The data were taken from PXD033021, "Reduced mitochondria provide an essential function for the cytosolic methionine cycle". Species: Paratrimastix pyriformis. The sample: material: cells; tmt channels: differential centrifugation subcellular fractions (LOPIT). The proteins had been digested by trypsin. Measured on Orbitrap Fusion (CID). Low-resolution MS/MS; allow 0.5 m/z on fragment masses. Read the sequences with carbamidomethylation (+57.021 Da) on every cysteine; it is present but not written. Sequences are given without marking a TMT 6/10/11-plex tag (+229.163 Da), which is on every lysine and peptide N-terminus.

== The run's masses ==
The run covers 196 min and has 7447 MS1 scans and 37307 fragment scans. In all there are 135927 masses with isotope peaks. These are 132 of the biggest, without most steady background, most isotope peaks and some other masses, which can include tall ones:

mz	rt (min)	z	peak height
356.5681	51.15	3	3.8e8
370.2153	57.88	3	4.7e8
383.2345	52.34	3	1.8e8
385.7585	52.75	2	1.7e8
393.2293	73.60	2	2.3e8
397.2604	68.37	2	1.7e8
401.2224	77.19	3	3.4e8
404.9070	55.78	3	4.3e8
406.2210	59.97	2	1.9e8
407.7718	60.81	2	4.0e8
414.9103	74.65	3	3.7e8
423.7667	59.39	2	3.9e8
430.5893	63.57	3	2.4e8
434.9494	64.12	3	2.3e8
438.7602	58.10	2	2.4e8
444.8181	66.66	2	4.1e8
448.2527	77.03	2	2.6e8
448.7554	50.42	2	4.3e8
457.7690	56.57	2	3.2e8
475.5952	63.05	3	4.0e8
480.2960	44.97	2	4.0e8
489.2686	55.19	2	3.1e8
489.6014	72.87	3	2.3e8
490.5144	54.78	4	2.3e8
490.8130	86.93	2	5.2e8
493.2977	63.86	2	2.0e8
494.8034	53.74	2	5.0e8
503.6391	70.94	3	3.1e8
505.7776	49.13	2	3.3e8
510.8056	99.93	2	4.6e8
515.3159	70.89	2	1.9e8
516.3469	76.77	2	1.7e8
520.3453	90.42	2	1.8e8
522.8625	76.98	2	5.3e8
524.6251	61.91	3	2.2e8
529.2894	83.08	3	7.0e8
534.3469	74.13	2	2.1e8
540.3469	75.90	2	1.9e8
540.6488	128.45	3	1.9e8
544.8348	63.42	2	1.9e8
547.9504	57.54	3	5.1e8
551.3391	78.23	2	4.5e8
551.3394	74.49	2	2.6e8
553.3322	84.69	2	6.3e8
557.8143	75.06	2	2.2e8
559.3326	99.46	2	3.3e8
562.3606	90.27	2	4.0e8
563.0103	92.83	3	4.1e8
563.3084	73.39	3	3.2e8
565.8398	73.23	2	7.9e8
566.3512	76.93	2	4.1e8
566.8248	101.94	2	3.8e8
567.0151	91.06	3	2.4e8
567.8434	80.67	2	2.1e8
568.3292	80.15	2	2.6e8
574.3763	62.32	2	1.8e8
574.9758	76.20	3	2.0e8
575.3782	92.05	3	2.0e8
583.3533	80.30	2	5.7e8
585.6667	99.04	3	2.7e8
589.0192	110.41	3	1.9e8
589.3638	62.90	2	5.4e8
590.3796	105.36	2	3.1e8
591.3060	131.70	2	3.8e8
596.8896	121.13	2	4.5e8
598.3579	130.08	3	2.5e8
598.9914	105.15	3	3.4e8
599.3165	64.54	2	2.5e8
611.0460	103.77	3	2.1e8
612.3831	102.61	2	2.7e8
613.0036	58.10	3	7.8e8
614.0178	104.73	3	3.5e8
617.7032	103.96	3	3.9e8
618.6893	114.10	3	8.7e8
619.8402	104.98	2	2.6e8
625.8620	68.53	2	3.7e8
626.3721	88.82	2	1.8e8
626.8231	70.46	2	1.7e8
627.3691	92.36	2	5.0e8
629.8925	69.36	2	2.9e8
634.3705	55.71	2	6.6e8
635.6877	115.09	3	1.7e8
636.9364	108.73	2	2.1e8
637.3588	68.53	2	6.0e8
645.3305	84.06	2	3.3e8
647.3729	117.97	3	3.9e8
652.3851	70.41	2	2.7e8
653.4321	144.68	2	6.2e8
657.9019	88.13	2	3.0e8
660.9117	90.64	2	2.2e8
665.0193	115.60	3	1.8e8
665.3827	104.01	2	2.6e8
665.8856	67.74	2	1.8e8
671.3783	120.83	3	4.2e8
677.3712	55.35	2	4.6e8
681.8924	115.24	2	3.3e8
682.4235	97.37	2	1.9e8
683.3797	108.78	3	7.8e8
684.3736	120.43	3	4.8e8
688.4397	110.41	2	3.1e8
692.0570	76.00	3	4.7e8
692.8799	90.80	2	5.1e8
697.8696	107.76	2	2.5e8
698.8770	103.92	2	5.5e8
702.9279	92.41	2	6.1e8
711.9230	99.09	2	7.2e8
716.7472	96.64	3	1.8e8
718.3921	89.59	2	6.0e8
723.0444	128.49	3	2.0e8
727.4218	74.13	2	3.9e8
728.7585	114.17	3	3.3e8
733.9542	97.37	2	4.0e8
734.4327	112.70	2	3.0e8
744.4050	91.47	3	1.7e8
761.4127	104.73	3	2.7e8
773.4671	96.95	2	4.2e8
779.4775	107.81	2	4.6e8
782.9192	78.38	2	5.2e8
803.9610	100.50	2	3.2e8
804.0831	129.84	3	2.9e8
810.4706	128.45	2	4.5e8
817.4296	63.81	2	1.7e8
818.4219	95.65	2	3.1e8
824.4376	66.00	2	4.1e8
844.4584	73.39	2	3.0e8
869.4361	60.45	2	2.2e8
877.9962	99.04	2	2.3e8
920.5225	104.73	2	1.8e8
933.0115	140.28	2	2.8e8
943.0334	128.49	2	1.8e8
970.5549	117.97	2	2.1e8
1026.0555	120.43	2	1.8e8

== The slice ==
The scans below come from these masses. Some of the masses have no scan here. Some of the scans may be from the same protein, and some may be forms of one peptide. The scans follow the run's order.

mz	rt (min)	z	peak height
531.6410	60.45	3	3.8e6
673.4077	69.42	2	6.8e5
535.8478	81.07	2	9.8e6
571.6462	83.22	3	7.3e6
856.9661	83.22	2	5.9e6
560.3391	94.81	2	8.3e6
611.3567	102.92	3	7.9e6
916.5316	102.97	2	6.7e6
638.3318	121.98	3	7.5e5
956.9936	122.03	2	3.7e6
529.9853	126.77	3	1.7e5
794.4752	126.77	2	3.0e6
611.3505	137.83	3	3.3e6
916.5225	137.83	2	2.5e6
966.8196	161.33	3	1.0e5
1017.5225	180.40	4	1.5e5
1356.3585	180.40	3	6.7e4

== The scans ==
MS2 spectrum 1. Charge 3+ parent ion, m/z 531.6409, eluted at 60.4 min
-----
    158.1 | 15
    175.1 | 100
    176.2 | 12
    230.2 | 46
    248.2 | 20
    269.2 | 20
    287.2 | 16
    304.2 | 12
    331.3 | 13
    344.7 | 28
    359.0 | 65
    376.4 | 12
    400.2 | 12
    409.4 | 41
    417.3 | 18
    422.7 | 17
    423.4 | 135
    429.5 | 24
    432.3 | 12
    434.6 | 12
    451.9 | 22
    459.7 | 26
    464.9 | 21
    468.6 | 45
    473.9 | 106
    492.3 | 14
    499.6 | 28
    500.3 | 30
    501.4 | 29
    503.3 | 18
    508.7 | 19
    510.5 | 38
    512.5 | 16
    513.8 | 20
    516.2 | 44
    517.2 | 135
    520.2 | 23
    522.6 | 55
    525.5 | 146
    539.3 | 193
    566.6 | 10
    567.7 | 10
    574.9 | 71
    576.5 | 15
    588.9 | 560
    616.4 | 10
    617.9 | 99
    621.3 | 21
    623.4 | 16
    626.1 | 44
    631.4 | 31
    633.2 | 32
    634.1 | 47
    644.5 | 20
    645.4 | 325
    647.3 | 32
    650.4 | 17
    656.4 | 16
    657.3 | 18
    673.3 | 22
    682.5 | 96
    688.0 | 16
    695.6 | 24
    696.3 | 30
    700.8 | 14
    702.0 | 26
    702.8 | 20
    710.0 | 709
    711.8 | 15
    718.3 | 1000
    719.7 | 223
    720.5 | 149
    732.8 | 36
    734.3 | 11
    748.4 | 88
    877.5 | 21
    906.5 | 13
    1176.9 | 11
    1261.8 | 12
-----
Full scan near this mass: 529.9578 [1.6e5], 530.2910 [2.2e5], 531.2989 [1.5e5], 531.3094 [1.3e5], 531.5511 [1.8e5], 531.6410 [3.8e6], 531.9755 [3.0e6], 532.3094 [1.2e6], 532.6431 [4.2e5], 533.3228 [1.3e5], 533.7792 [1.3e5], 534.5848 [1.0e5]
Possible identities: {"EKETMVIER": 0.99}
Protein: SPFH/Band 7/PHB domain protein (PAPYR_7212, A0ABQ8UFV8)
Fragment assignments:
- y1, 175.1
- b3++, 423.4
- b4-H2O++, 464.9
- b4++, 473.9
- y4, 516.2
- parent-H2O+++, 525.5
- b5++, 539.3
- b6++, 588.9
- y8++, 617.9
- b7++, 645.4
- y5, 647.3
- b8++, 710.0
- y6, 748.4
- y7, 877.5

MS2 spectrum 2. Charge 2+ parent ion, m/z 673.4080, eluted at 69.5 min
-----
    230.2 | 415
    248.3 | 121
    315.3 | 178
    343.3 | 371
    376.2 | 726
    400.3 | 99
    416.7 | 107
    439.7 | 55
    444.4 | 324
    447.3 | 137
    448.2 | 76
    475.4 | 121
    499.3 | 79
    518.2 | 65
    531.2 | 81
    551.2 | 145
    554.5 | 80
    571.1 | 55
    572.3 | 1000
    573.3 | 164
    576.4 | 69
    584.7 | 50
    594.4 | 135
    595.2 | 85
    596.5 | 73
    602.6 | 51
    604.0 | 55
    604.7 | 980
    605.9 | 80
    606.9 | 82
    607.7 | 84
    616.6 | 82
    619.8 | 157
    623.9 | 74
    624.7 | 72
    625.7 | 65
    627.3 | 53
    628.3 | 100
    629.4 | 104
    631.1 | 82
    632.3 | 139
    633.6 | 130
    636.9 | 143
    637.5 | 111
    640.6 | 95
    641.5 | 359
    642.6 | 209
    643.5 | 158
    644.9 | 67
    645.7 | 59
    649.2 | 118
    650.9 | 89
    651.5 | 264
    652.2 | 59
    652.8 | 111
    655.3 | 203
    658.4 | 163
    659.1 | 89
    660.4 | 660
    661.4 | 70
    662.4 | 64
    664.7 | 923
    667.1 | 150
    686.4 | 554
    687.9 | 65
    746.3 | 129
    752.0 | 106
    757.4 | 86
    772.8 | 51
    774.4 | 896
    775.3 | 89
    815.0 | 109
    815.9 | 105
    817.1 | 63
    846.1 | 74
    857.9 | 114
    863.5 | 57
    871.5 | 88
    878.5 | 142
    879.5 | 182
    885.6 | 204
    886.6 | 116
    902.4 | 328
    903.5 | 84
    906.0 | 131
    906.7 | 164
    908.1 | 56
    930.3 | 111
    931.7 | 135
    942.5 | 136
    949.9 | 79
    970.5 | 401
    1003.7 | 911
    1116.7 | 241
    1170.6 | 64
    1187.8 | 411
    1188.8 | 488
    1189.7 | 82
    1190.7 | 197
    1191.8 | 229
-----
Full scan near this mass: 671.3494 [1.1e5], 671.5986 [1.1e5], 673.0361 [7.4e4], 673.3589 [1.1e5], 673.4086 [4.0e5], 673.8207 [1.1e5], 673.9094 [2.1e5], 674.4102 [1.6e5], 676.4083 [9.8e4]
Possible identities: {"ITSENPVK": 0.99}
Protein: SPFH/Band 7/PHB domain protein (PAPYR_7212, A0ABQ8UFV8)
Fragment assignments:
- a1, 315.3
- b1, 343.3
- y1, 376.2
- b2, 444.4
- y2, 475.4
- b3, 531.2
- y3-H2O, 554.5
- y3, 572.3
- y3 13C, 573.3
- b4, 660.4
- b4 13C, 661.4
- parent-H2O++, 664.7
- y4, 686.4
- b5-NH3, 757.4
- b5, 774.4
- b5 13C, 775.3
- b6, 871.5
- y6, 902.4
- y6 13C, 903.5
- b7, 970.5
- y7, 1003.7

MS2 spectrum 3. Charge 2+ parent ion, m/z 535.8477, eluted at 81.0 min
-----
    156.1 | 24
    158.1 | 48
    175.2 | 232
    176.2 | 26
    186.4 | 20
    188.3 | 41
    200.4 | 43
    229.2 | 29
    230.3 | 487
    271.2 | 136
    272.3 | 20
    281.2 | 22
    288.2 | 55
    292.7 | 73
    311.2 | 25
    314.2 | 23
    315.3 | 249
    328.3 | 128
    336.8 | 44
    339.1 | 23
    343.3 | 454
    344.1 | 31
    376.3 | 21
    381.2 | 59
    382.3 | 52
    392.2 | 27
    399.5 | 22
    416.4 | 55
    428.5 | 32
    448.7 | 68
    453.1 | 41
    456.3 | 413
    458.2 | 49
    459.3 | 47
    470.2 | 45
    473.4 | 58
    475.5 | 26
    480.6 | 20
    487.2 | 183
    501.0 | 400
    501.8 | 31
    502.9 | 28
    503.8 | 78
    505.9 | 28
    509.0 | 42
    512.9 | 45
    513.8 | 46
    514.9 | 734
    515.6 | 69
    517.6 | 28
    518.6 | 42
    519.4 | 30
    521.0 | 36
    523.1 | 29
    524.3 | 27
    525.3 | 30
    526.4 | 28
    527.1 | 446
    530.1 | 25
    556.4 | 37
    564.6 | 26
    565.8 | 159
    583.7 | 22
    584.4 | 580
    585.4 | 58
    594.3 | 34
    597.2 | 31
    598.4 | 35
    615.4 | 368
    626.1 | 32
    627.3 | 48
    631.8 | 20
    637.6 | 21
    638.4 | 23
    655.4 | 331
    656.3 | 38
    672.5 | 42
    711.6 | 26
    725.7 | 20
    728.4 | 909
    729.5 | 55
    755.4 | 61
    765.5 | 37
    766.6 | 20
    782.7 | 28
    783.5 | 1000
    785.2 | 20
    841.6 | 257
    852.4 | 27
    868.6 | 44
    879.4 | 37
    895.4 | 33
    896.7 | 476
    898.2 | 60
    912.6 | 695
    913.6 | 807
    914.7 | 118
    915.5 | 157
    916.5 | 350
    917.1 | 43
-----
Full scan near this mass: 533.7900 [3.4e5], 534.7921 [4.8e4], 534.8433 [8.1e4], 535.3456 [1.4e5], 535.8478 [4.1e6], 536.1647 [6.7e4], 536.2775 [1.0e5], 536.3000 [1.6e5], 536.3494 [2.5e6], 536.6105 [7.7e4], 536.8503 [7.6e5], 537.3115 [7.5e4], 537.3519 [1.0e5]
Possible identities: {"LLQAQLR": 0.95}
Protein: SPFH/Band 7/PHB domain protein (PAPYR_7212, A0ABQ8UFV8)
Fragment assignments:
- y1-NH3, 158.1
- y1, 175.2
- y2-NH3, 271.2
- y2, 288.2
- a1, 315.3
- b1, 343.3
- y3, 416.4
- b2, 456.3
- y4-NH3, 470.2
- y4, 487.2
- parent-H2O++, 527.1
- a3, 556.4
- b3, 584.4
- b3 13C, 585.4
- y5, 615.4
- b4-NH3, 638.4
- b4, 655.4
- b4 13C, 656.3
- y6, 728.4
- y6 13C, 729.5
- b5-H2O, 765.5
- b5, 783.5
- b6, 896.7

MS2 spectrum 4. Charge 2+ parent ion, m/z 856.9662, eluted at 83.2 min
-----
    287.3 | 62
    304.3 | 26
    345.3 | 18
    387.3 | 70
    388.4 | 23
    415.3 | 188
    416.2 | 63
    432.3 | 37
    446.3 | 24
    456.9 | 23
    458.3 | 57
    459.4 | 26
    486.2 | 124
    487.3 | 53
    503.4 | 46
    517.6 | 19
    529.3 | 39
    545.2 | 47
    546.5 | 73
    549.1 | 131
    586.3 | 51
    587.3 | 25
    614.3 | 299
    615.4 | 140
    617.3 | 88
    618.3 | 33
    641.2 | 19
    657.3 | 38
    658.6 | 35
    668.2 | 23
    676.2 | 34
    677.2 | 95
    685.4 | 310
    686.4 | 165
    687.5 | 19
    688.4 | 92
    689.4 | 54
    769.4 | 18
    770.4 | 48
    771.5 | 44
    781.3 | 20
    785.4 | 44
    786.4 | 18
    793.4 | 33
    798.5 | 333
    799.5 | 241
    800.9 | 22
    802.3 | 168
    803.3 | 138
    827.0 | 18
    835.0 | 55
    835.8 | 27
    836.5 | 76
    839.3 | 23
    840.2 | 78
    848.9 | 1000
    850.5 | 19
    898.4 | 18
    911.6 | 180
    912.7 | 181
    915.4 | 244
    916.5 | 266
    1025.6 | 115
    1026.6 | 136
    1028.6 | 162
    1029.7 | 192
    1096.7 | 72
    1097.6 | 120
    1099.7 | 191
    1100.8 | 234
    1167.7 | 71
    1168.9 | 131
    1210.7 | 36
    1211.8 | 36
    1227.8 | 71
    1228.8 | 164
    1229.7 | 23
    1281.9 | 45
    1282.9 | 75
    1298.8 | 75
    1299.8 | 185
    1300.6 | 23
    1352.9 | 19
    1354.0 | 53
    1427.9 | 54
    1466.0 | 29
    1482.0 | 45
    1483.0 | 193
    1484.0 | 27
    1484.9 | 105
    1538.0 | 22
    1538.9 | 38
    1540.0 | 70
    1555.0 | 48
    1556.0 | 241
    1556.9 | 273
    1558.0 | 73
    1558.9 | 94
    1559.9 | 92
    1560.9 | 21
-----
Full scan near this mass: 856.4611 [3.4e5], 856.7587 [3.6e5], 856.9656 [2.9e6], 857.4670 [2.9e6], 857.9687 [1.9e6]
Possible identities: {"GQAQAILNAANAEGR": 0.99}
Protein: SPFH/Band 7/PHB domain protein (PAPYR_7212, A0ABQ8UFV8)
Fragment assignments:
- b1, 287.3
- a2, 387.3
- b2, 415.3
- b2 13C, 416.2
- y4, 432.3
- b3, 486.2
- b3 13C, 487.3
- y5-NH3, 529.3
- a4, 586.3
- b4, 614.3
- b4 13C, 615.4
- y6, 617.3
- y6 13C, 618.3
- a5, 657.3
- b5, 685.4
- b5 13C, 686.4
- y7, 688.4
- y7 13C, 689.4
- a6, 770.4
- y8-NH3, 785.4
- y8-NH3 13C, 786.4
- b6, 798.5
- y8, 802.3
- parent-NH3++, 848.9
- y9-NH3, 898.4
- b7, 911.6
- y9, 915.4
- b8, 1025.6
- y10, 1028.6
- b9, 1096.7
- y11, 1099.7
- b10, 1167.7
- y12-NH3, 1210.7
- b11, 1281.9
- y13, 1298.8
- b14, 1538.9

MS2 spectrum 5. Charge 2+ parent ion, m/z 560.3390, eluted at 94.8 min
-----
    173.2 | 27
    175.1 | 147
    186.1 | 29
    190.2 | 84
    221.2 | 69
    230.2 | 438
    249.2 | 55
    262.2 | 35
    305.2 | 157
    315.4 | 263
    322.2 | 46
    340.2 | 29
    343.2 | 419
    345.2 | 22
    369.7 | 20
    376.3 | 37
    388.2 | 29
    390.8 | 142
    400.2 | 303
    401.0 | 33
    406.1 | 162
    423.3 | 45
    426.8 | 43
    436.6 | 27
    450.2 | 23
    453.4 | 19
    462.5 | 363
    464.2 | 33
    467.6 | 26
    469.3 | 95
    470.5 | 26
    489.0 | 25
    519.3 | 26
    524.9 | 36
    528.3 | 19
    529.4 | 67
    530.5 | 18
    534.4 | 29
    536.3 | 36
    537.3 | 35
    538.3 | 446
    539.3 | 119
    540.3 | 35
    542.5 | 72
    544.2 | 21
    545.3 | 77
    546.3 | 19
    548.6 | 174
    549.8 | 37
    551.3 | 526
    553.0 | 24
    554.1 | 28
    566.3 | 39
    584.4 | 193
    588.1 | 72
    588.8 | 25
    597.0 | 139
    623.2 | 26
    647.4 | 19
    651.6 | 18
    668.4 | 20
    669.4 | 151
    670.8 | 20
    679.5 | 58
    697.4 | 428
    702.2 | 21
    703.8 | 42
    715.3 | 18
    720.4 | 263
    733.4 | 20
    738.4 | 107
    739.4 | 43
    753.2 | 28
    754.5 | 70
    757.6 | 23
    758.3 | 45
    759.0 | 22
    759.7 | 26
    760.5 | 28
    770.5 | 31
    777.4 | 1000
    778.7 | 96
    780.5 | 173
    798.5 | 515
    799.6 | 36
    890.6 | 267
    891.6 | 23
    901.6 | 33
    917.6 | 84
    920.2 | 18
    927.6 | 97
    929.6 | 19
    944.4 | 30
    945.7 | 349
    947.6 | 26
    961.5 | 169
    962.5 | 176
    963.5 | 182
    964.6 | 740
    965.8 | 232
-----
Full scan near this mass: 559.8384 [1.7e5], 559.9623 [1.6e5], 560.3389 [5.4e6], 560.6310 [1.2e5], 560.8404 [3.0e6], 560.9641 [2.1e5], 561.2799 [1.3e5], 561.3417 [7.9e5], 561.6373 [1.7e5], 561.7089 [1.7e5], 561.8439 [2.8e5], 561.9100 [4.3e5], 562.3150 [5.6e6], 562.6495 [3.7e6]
Possible identities: {"LGPSITFR": 0.99}
Protein: 6-deoxyerythronolide-B synthase EryA1 (PAPYR_2110, A0ABQ8UUU9)
Fragment assignments:
- y1, 175.1
- y2-NH3, 305.2
- a1, 315.4
- y2, 322.2
- b1, 343.2
- b2, 400.2
- b2 13C, 401.0
- y3, 423.3
- a3, 469.3
- y4-NH3, 519.3
- y4, 536.3
- parent-H2O++, 551.3
- b4-H2O, 566.3
- b4, 584.4
- b5-H2O, 679.5
- b5, 697.4
- y6, 720.4
- a6, 770.5
- y7, 777.4
- b6-H2O, 780.5
- b6, 798.5
- b6 13C, 799.6
- b7-H2O, 927.6
- b7, 945.7

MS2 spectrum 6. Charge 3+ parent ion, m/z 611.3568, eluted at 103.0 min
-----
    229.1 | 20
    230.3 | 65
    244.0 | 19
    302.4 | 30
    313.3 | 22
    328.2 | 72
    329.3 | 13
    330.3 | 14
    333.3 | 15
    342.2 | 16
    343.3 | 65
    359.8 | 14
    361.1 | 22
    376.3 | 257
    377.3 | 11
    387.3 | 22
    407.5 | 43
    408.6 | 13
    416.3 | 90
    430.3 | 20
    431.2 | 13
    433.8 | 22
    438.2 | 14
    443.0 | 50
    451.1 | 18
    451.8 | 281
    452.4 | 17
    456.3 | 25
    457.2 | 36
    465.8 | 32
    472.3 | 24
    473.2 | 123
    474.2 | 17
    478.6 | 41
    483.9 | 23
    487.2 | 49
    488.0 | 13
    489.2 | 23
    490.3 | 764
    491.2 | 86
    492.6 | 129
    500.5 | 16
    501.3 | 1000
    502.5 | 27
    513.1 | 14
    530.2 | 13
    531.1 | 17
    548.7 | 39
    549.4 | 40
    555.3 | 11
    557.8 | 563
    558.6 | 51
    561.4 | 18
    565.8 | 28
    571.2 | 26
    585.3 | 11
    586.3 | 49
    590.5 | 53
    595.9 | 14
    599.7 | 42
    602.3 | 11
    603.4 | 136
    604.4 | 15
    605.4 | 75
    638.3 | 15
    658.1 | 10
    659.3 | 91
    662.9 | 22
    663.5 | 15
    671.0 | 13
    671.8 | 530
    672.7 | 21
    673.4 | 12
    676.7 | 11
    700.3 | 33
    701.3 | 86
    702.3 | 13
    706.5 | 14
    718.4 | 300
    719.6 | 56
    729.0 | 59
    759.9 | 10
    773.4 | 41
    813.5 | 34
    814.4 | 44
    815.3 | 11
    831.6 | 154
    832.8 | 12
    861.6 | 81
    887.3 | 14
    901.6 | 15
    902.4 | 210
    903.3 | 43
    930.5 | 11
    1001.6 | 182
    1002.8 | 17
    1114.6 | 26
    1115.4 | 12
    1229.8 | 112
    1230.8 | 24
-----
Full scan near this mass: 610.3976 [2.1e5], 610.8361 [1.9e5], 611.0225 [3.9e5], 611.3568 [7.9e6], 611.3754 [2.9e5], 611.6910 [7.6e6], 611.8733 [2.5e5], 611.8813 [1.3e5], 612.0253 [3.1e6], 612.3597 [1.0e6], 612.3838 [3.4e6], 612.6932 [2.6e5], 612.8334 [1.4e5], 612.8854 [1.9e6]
Possible identities: {"ISTQNEVLDLNK": 0.99}
Protein: SPFH/Band 7/PHB domain protein (PAPYR_7212, A0ABQ8UFV8)
Fragment assignments:
- y3++, 302.4
- b1, 343.3
- y1, 376.3
- y1 13C, 377.3
- y5++, 416.3
- b6++, 451.8
- y6++, 465.8
- y2-H2O, 472.3
- y2-NH3, 473.2
- y2-NH3 13C, 474.2
- y2, 490.3
- y2 13C, 491.2
- b7++, 501.3
- b8++, 557.8
- y3, 603.4
- y3 13C, 604.4
- b4, 659.3
- b10-H2O++, 662.9
- b10++, 671.8
- y4, 718.4
- y4 13C, 719.6
- b11++, 729.0
- b5, 773.4
- y5-H2O, 813.5
- y5, 831.6
- b6, 902.4
- b6 13C, 903.3
- b7, 1001.6
- b7 13C, 1002.8
- b8, 1114.6
- b9, 1229.8
- b9 13C, 1230.8

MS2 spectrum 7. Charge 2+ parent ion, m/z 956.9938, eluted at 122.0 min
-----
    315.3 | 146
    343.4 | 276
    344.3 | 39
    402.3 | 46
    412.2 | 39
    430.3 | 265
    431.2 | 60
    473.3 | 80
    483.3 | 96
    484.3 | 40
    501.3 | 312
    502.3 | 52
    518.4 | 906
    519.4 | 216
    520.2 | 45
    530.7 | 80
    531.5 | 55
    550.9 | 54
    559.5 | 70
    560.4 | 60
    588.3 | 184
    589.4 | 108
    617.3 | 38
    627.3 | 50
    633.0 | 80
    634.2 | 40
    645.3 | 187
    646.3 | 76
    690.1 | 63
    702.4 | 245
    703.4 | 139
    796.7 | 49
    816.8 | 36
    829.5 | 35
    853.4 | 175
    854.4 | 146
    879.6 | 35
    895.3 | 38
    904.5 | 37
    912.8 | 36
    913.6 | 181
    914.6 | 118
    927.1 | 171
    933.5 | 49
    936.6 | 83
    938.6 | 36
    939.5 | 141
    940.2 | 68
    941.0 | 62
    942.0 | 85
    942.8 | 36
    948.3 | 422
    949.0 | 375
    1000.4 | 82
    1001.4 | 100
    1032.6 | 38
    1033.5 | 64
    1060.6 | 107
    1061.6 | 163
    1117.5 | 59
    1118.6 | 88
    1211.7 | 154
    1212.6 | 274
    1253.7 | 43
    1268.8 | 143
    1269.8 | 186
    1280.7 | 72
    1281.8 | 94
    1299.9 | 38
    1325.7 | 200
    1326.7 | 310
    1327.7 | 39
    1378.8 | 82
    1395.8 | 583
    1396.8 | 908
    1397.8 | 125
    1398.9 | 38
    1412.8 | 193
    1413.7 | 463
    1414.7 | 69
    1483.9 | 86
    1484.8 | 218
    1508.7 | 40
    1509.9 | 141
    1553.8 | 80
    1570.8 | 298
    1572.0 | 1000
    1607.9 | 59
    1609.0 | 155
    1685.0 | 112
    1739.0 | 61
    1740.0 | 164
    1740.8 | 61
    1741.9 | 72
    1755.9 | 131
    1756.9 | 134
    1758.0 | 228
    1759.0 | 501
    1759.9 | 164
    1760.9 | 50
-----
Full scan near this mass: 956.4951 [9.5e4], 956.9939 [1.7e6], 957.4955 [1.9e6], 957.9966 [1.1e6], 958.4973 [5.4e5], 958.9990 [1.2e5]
Possible identities: {"ISASGGPNFGYDLVMR": 0.99}
Protein: 6-deoxyerythronolide-B synthase EryA1 (PAPYR_2110, A0ABQ8UUU9)
Fragment assignments:
- a1, 315.3
- b1, 343.4
- a2, 402.3
- b2-H2O, 412.2
- b2, 430.3
- b2 13C, 431.2
- a3, 473.3
- b3-H2O, 483.3
- b3-H2O 13C, 484.3
- b3, 501.3
- b3 13C, 502.3
- y4, 518.4
- y4 13C, 519.4
- b4, 588.3
- a5, 617.3
- b5-H2O, 627.3
- b5, 645.3
- b5 13C, 646.3
- b6, 702.4
- b6 13C, 703.4
- y6, 796.7
- y7, 853.4
- b8, 913.6
- b8 13C, 914.6
- parent-H2O++, 948.3
- y8, 1000.4
- a9, 1032.6
- b9, 1060.6
- b10, 1117.5
- y10, 1211.7
- y11, 1268.8
- b11, 1280.7
- y12, 1325.7
- b12, 1395.8
- y13, 1412.8
- y14, 1483.9
- b13, 1508.7
- y15-NH3, 1553.8
- y15, 1570.8
- b14, 1607.9
- b15, 1739.0

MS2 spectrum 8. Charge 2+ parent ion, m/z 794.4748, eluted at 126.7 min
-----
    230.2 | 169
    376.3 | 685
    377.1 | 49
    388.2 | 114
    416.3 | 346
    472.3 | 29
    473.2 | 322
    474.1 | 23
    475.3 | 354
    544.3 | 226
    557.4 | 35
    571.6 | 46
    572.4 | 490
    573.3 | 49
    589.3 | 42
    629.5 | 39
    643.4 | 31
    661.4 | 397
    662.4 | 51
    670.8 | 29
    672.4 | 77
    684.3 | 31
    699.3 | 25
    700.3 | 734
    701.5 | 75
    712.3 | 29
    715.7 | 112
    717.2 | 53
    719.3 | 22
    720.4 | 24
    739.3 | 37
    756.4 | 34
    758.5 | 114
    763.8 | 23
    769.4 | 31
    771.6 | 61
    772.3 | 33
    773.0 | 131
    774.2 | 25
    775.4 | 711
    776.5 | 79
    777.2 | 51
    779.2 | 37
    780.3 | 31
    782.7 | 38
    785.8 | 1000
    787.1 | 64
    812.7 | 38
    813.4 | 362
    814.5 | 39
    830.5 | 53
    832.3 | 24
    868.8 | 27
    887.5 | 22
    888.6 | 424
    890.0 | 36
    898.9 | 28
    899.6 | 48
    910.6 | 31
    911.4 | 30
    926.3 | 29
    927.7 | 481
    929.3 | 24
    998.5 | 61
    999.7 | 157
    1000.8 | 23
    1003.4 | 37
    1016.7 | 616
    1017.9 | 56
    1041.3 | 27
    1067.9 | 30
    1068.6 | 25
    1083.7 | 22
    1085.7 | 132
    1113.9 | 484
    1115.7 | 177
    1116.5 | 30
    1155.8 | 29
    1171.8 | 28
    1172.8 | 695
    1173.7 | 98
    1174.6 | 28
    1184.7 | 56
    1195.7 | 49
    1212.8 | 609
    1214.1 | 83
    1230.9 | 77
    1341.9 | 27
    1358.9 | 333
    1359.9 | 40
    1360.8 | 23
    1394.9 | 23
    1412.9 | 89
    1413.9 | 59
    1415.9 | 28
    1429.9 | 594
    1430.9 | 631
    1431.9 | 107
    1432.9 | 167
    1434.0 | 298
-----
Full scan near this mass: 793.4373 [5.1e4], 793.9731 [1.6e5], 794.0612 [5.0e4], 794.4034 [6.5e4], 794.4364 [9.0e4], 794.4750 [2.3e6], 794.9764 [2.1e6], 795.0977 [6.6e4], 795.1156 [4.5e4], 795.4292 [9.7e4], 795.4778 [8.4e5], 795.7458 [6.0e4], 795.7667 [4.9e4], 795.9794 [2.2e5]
Possible identities: {"WGVQINWVK": 0.99}
Protein: SPFH/Band 7/PHB domain protein (PAPYR_7212, A0ABQ8UFV8)
Fragment assignments:
- y1, 376.3
- a1 or y4++, 388.2
- b1, 416.3
- b2, 473.2
- b2 13C, 474.1
- y2, 475.3
- a3, 544.3
- b3, 572.4
- b3 13C, 573.3
- y3-H2O, 643.4
- y3, 661.4
- y3 13C, 662.4
- a4, 672.4
- b4, 700.3
- b4 13C, 701.5
- y4-NH3, 758.5
- y4, 775.4
- y4 13C, 776.5
- parent-H2O++, 785.8
- b5, 813.4
- b5 13C, 814.5
- y5, 888.6
- b6-NH3, 910.6
- b6, 927.7
- y6-NH3, 999.7
- y6-NH3 13C, 1000.8
- y6, 1016.7
- y6 13C, 1017.9
- a7, 1085.7
- y7, 1115.7
- y8-NH3, 1155.8
- y8, 1172.8
- y8 13C, 1173.7
- a8, 1184.7
- b8-NH3, 1195.7
- b8, 1212.8

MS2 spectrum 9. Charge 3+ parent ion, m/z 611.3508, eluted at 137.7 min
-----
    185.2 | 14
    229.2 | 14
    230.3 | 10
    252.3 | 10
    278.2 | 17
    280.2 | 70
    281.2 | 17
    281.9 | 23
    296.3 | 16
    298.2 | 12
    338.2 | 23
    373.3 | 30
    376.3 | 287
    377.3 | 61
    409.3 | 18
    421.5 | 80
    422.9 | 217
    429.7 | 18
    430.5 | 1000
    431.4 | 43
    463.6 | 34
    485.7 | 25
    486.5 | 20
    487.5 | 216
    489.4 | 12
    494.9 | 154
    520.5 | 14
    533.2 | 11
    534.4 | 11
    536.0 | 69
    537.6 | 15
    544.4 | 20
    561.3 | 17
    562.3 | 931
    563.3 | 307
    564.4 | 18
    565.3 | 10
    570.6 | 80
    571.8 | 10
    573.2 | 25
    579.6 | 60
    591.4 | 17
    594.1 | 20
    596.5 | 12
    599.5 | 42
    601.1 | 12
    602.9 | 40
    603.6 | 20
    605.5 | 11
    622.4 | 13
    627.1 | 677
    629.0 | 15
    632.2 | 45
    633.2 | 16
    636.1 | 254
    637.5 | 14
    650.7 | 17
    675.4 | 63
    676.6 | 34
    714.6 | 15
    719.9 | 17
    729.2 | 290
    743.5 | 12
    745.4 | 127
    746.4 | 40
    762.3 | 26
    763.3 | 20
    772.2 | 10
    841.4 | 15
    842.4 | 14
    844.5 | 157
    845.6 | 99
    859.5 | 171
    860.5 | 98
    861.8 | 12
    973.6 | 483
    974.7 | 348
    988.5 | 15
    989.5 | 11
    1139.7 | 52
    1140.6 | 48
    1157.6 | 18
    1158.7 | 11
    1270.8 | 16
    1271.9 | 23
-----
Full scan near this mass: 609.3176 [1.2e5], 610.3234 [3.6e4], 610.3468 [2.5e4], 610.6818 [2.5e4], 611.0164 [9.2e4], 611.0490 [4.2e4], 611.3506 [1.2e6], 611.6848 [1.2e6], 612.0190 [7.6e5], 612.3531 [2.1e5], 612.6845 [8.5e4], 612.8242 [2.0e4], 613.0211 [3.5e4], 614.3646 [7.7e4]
Possible identities: {"SWELVEPSIWK": 0.99}
Protein: 6-deoxyerythronolide-B synthase EryA1 (PAPYR_2110, A0ABQ8UUU9)
Fragment assignments:
- y2++, 281.9
- y3++, 338.2
- y1, 376.3
- y1 13C, 377.3
- b5++, 422.9
- y5++, 430.5
- b6++, 487.5
- y6++, 494.9
- y2, 562.3
- y2 13C, 563.3
- b8-H2O++, 570.6
- b9-H2O++, 627.1
- b3, 632.2
- b3 13C, 633.2
- b9++, 636.1
- y3, 675.4
- y3 13C, 676.6
- b10++, 729.2
- b4, 745.4
- b4 13C, 746.4
- y4, 762.3
- b5, 844.5
- b5 13C, 845.6
- y5, 859.5
- y5 13C, 860.5
- b6, 973.6
- b6 13C, 974.7

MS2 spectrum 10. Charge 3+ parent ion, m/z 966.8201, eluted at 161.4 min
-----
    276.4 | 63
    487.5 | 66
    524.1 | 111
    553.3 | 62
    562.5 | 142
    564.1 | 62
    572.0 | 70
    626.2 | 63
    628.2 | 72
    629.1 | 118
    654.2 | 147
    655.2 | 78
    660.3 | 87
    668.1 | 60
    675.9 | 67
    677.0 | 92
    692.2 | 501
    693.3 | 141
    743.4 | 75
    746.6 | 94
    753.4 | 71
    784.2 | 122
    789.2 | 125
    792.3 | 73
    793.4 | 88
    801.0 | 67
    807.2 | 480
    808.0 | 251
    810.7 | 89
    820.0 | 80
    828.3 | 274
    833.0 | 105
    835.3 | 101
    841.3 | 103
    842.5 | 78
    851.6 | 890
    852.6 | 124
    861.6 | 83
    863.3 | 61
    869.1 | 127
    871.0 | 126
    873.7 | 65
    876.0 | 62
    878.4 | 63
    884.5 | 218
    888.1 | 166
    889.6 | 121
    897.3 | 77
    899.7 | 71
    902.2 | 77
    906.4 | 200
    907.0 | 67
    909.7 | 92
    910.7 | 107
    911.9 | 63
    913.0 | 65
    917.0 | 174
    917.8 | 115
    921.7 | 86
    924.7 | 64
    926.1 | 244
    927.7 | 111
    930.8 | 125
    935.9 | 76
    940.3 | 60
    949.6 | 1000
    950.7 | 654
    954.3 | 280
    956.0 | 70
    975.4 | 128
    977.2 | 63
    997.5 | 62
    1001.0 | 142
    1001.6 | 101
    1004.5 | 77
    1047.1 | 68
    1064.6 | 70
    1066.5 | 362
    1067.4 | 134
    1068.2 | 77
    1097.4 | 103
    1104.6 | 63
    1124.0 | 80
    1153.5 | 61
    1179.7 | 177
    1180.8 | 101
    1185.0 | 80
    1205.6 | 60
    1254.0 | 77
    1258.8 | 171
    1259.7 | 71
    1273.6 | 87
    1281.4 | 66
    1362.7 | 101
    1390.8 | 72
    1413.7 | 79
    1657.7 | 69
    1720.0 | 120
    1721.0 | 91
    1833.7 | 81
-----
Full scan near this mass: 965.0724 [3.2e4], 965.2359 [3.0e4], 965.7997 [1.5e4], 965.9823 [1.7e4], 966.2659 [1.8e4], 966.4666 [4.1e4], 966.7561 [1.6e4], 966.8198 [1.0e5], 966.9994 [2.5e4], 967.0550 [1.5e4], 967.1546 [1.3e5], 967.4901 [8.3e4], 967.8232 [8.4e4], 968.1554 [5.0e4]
Possible identities: {"FLMTAGVPWGTETVLCVDPATM[Oxidation]TR": 0.90}
Protein: 6-deoxyerythronolide-B synthase EryA1 (PAPYR_2110, A0ABQ8UUU9)
Fragment assignments:
- y4, 524.1
- y6, 692.2
- y6 13C, 693.3
- b5, 793.4
- y7, 807.2
- b13++, 810.7
- b14-H2O++, 851.6
- y8, 906.4
- b15++, 917.0
- b7, 949.6
- b7 13C, 950.7
- y17++, 975.4
- y9, 1066.5
- y9 13C, 1067.4
- y10, 1179.7
- y10 13C, 1180.8
- b11, 1390.8
- b14, 1720.0
- b14 13C, 1721.0

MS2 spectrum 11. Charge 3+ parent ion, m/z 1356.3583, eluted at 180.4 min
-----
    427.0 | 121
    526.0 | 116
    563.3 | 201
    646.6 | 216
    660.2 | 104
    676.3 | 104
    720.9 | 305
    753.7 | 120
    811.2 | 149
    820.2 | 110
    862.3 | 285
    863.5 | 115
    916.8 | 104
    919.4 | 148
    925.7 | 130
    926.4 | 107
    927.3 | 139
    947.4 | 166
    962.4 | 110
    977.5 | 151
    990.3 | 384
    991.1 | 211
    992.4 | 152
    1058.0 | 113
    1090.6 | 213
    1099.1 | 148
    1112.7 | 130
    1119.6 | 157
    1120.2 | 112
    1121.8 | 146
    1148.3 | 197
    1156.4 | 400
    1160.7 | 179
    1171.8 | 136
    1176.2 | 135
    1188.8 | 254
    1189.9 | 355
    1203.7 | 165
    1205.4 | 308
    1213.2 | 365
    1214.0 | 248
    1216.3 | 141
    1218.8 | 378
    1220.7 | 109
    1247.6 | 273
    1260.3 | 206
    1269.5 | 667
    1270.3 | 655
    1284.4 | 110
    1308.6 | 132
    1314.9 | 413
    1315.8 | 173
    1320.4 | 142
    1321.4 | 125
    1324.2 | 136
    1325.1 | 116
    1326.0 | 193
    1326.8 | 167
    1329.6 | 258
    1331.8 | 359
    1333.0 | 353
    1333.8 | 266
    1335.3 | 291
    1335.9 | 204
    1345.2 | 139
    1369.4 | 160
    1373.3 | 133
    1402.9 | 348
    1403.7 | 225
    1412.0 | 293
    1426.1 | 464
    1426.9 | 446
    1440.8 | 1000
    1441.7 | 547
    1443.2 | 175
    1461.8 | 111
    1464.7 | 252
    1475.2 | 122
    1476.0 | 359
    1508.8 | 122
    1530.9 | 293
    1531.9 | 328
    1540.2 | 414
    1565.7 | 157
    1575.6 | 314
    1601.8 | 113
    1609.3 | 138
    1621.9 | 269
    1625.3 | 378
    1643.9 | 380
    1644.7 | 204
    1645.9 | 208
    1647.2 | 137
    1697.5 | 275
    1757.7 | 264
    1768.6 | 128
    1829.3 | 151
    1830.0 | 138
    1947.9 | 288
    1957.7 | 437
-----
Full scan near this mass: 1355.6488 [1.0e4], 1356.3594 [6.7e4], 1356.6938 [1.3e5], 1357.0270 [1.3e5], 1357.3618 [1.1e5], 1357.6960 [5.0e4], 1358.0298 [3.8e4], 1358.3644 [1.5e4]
Possible identities: {"IGYIGEINVHDPTPDQCTALIQAIVEAVSSENEVR": 0.99}
Protein: 6-deoxyerythronolide-B synthase EryA1 (PAPYR_2110, A0ABQ8UUU9)
Fragment assignments:
- b3, 563.3
- y5, 646.6
- b4, 676.3
- b11++, 720.9
- b13++ or y7, 820.2
- y8, 919.4
- b15++, 926.4
- y9 or b16++, 990.3
- y10, 1119.6
- b19++, 1156.4
- a9, 1160.7
- b9-NH3, 1171.8
- b9, 1188.8
- b20-H2O++, 1203.7
- y11, 1218.8
- b21-H2O++, 1260.3
- b21++, 1269.5
- y12, 1331.8
- y12 13C, 1333.0
- y13, 1402.9
- y13 13C, 1403.7
- b25++, 1475.2
- y14, 1530.9
- y14 13C, 1531.9
- b13-NH3, 1621.9
- y15, 1643.9
- y15 13C, 1644.7

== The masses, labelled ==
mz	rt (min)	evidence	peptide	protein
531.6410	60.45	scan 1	EKETMVIER	SPFH/Band 7/PHB domain protein (A0ABQ8UFV8)
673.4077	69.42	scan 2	ITSENPVK	SPFH/Band 7/PHB domain protein (A0ABQ8UFV8)
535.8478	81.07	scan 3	LLQAQLR	SPFH/Band 7/PHB domain protein (A0ABQ8UFV8)
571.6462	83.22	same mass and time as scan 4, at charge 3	GQAQAILNAANAEGR	SPFH/Band 7/PHB domain protein (A0ABQ8UFV8)
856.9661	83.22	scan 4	GQAQAILNAANAEGR	SPFH/Band 7/PHB domain protein (A0ABQ8UFV8)
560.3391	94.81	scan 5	LGPSITFR	6-deoxyerythronolide-B synthase EryA1 (A0ABQ8UUU9)
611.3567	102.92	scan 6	ISTQNEVLDLNK	SPFH/Band 7/PHB domain protein (A0ABQ8UFV8)
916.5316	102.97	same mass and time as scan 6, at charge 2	ISTQNEVLDLNK	SPFH/Band 7/PHB domain protein (A0ABQ8UFV8)
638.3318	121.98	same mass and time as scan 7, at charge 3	ISASGGPNFGYDLVMR	6-deoxyerythronolide-B synthase EryA1 (A0ABQ8UUU9)
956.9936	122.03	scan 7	ISASGGPNFGYDLVMR	6-deoxyerythronolide-B synthase EryA1 (A0ABQ8UUU9)
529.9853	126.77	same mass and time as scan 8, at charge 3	WGVQINWVK	SPFH/Band 7/PHB domain protein (A0ABQ8UFV8)
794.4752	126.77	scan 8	WGVQINWVK	SPFH/Band 7/PHB domain protein (A0ABQ8UFV8)
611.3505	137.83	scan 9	SWELVEPSIWK	6-deoxyerythronolide-B synthase EryA1 (A0ABQ8UUU9)
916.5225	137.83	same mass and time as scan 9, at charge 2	SWELVEPSIWK	6-deoxyerythronolide-B synthase EryA1 (A0ABQ8UUU9)
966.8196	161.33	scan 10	FLMTAGVPWGTETVLCVDPATM[Oxidation]TR	6-deoxyerythronolide-B synthase EryA1 (A0ABQ8UUU9)
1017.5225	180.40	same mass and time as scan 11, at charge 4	IGYIGEINVHDPTPDQCTALIQAIVEAVSSENEVR	6-deoxyerythronolide-B synthase EryA1 (A0ABQ8UUU9)
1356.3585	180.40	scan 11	IGYIGEINVHDPTPDQCTALIQAIVEAVSSENEVR	6-deoxyerythronolide-B synthase EryA1 (A0ABQ8UUU9)

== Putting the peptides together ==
- Scans 1, 2, 3, 4, 6 and 8: 6 peptides of SPFH/Band 7/PHB domain protein (PAPYR_7212, A0ABQ8UFV8). These scans cover residues 62-70, 118-129, 170-176, 208-216, 282-296 and 308-315 of its 393 residues.
- Scans 5, 7, 9, 10 and 11: 5 peptides of 6-deoxyerythronolide-B synthase EryA1 (PAPYR_2110, A0ABQ8UUU9). These scans cover residues 8-18, 48-55, 274-289, 389-412 and 511-545 of its 6229 residues.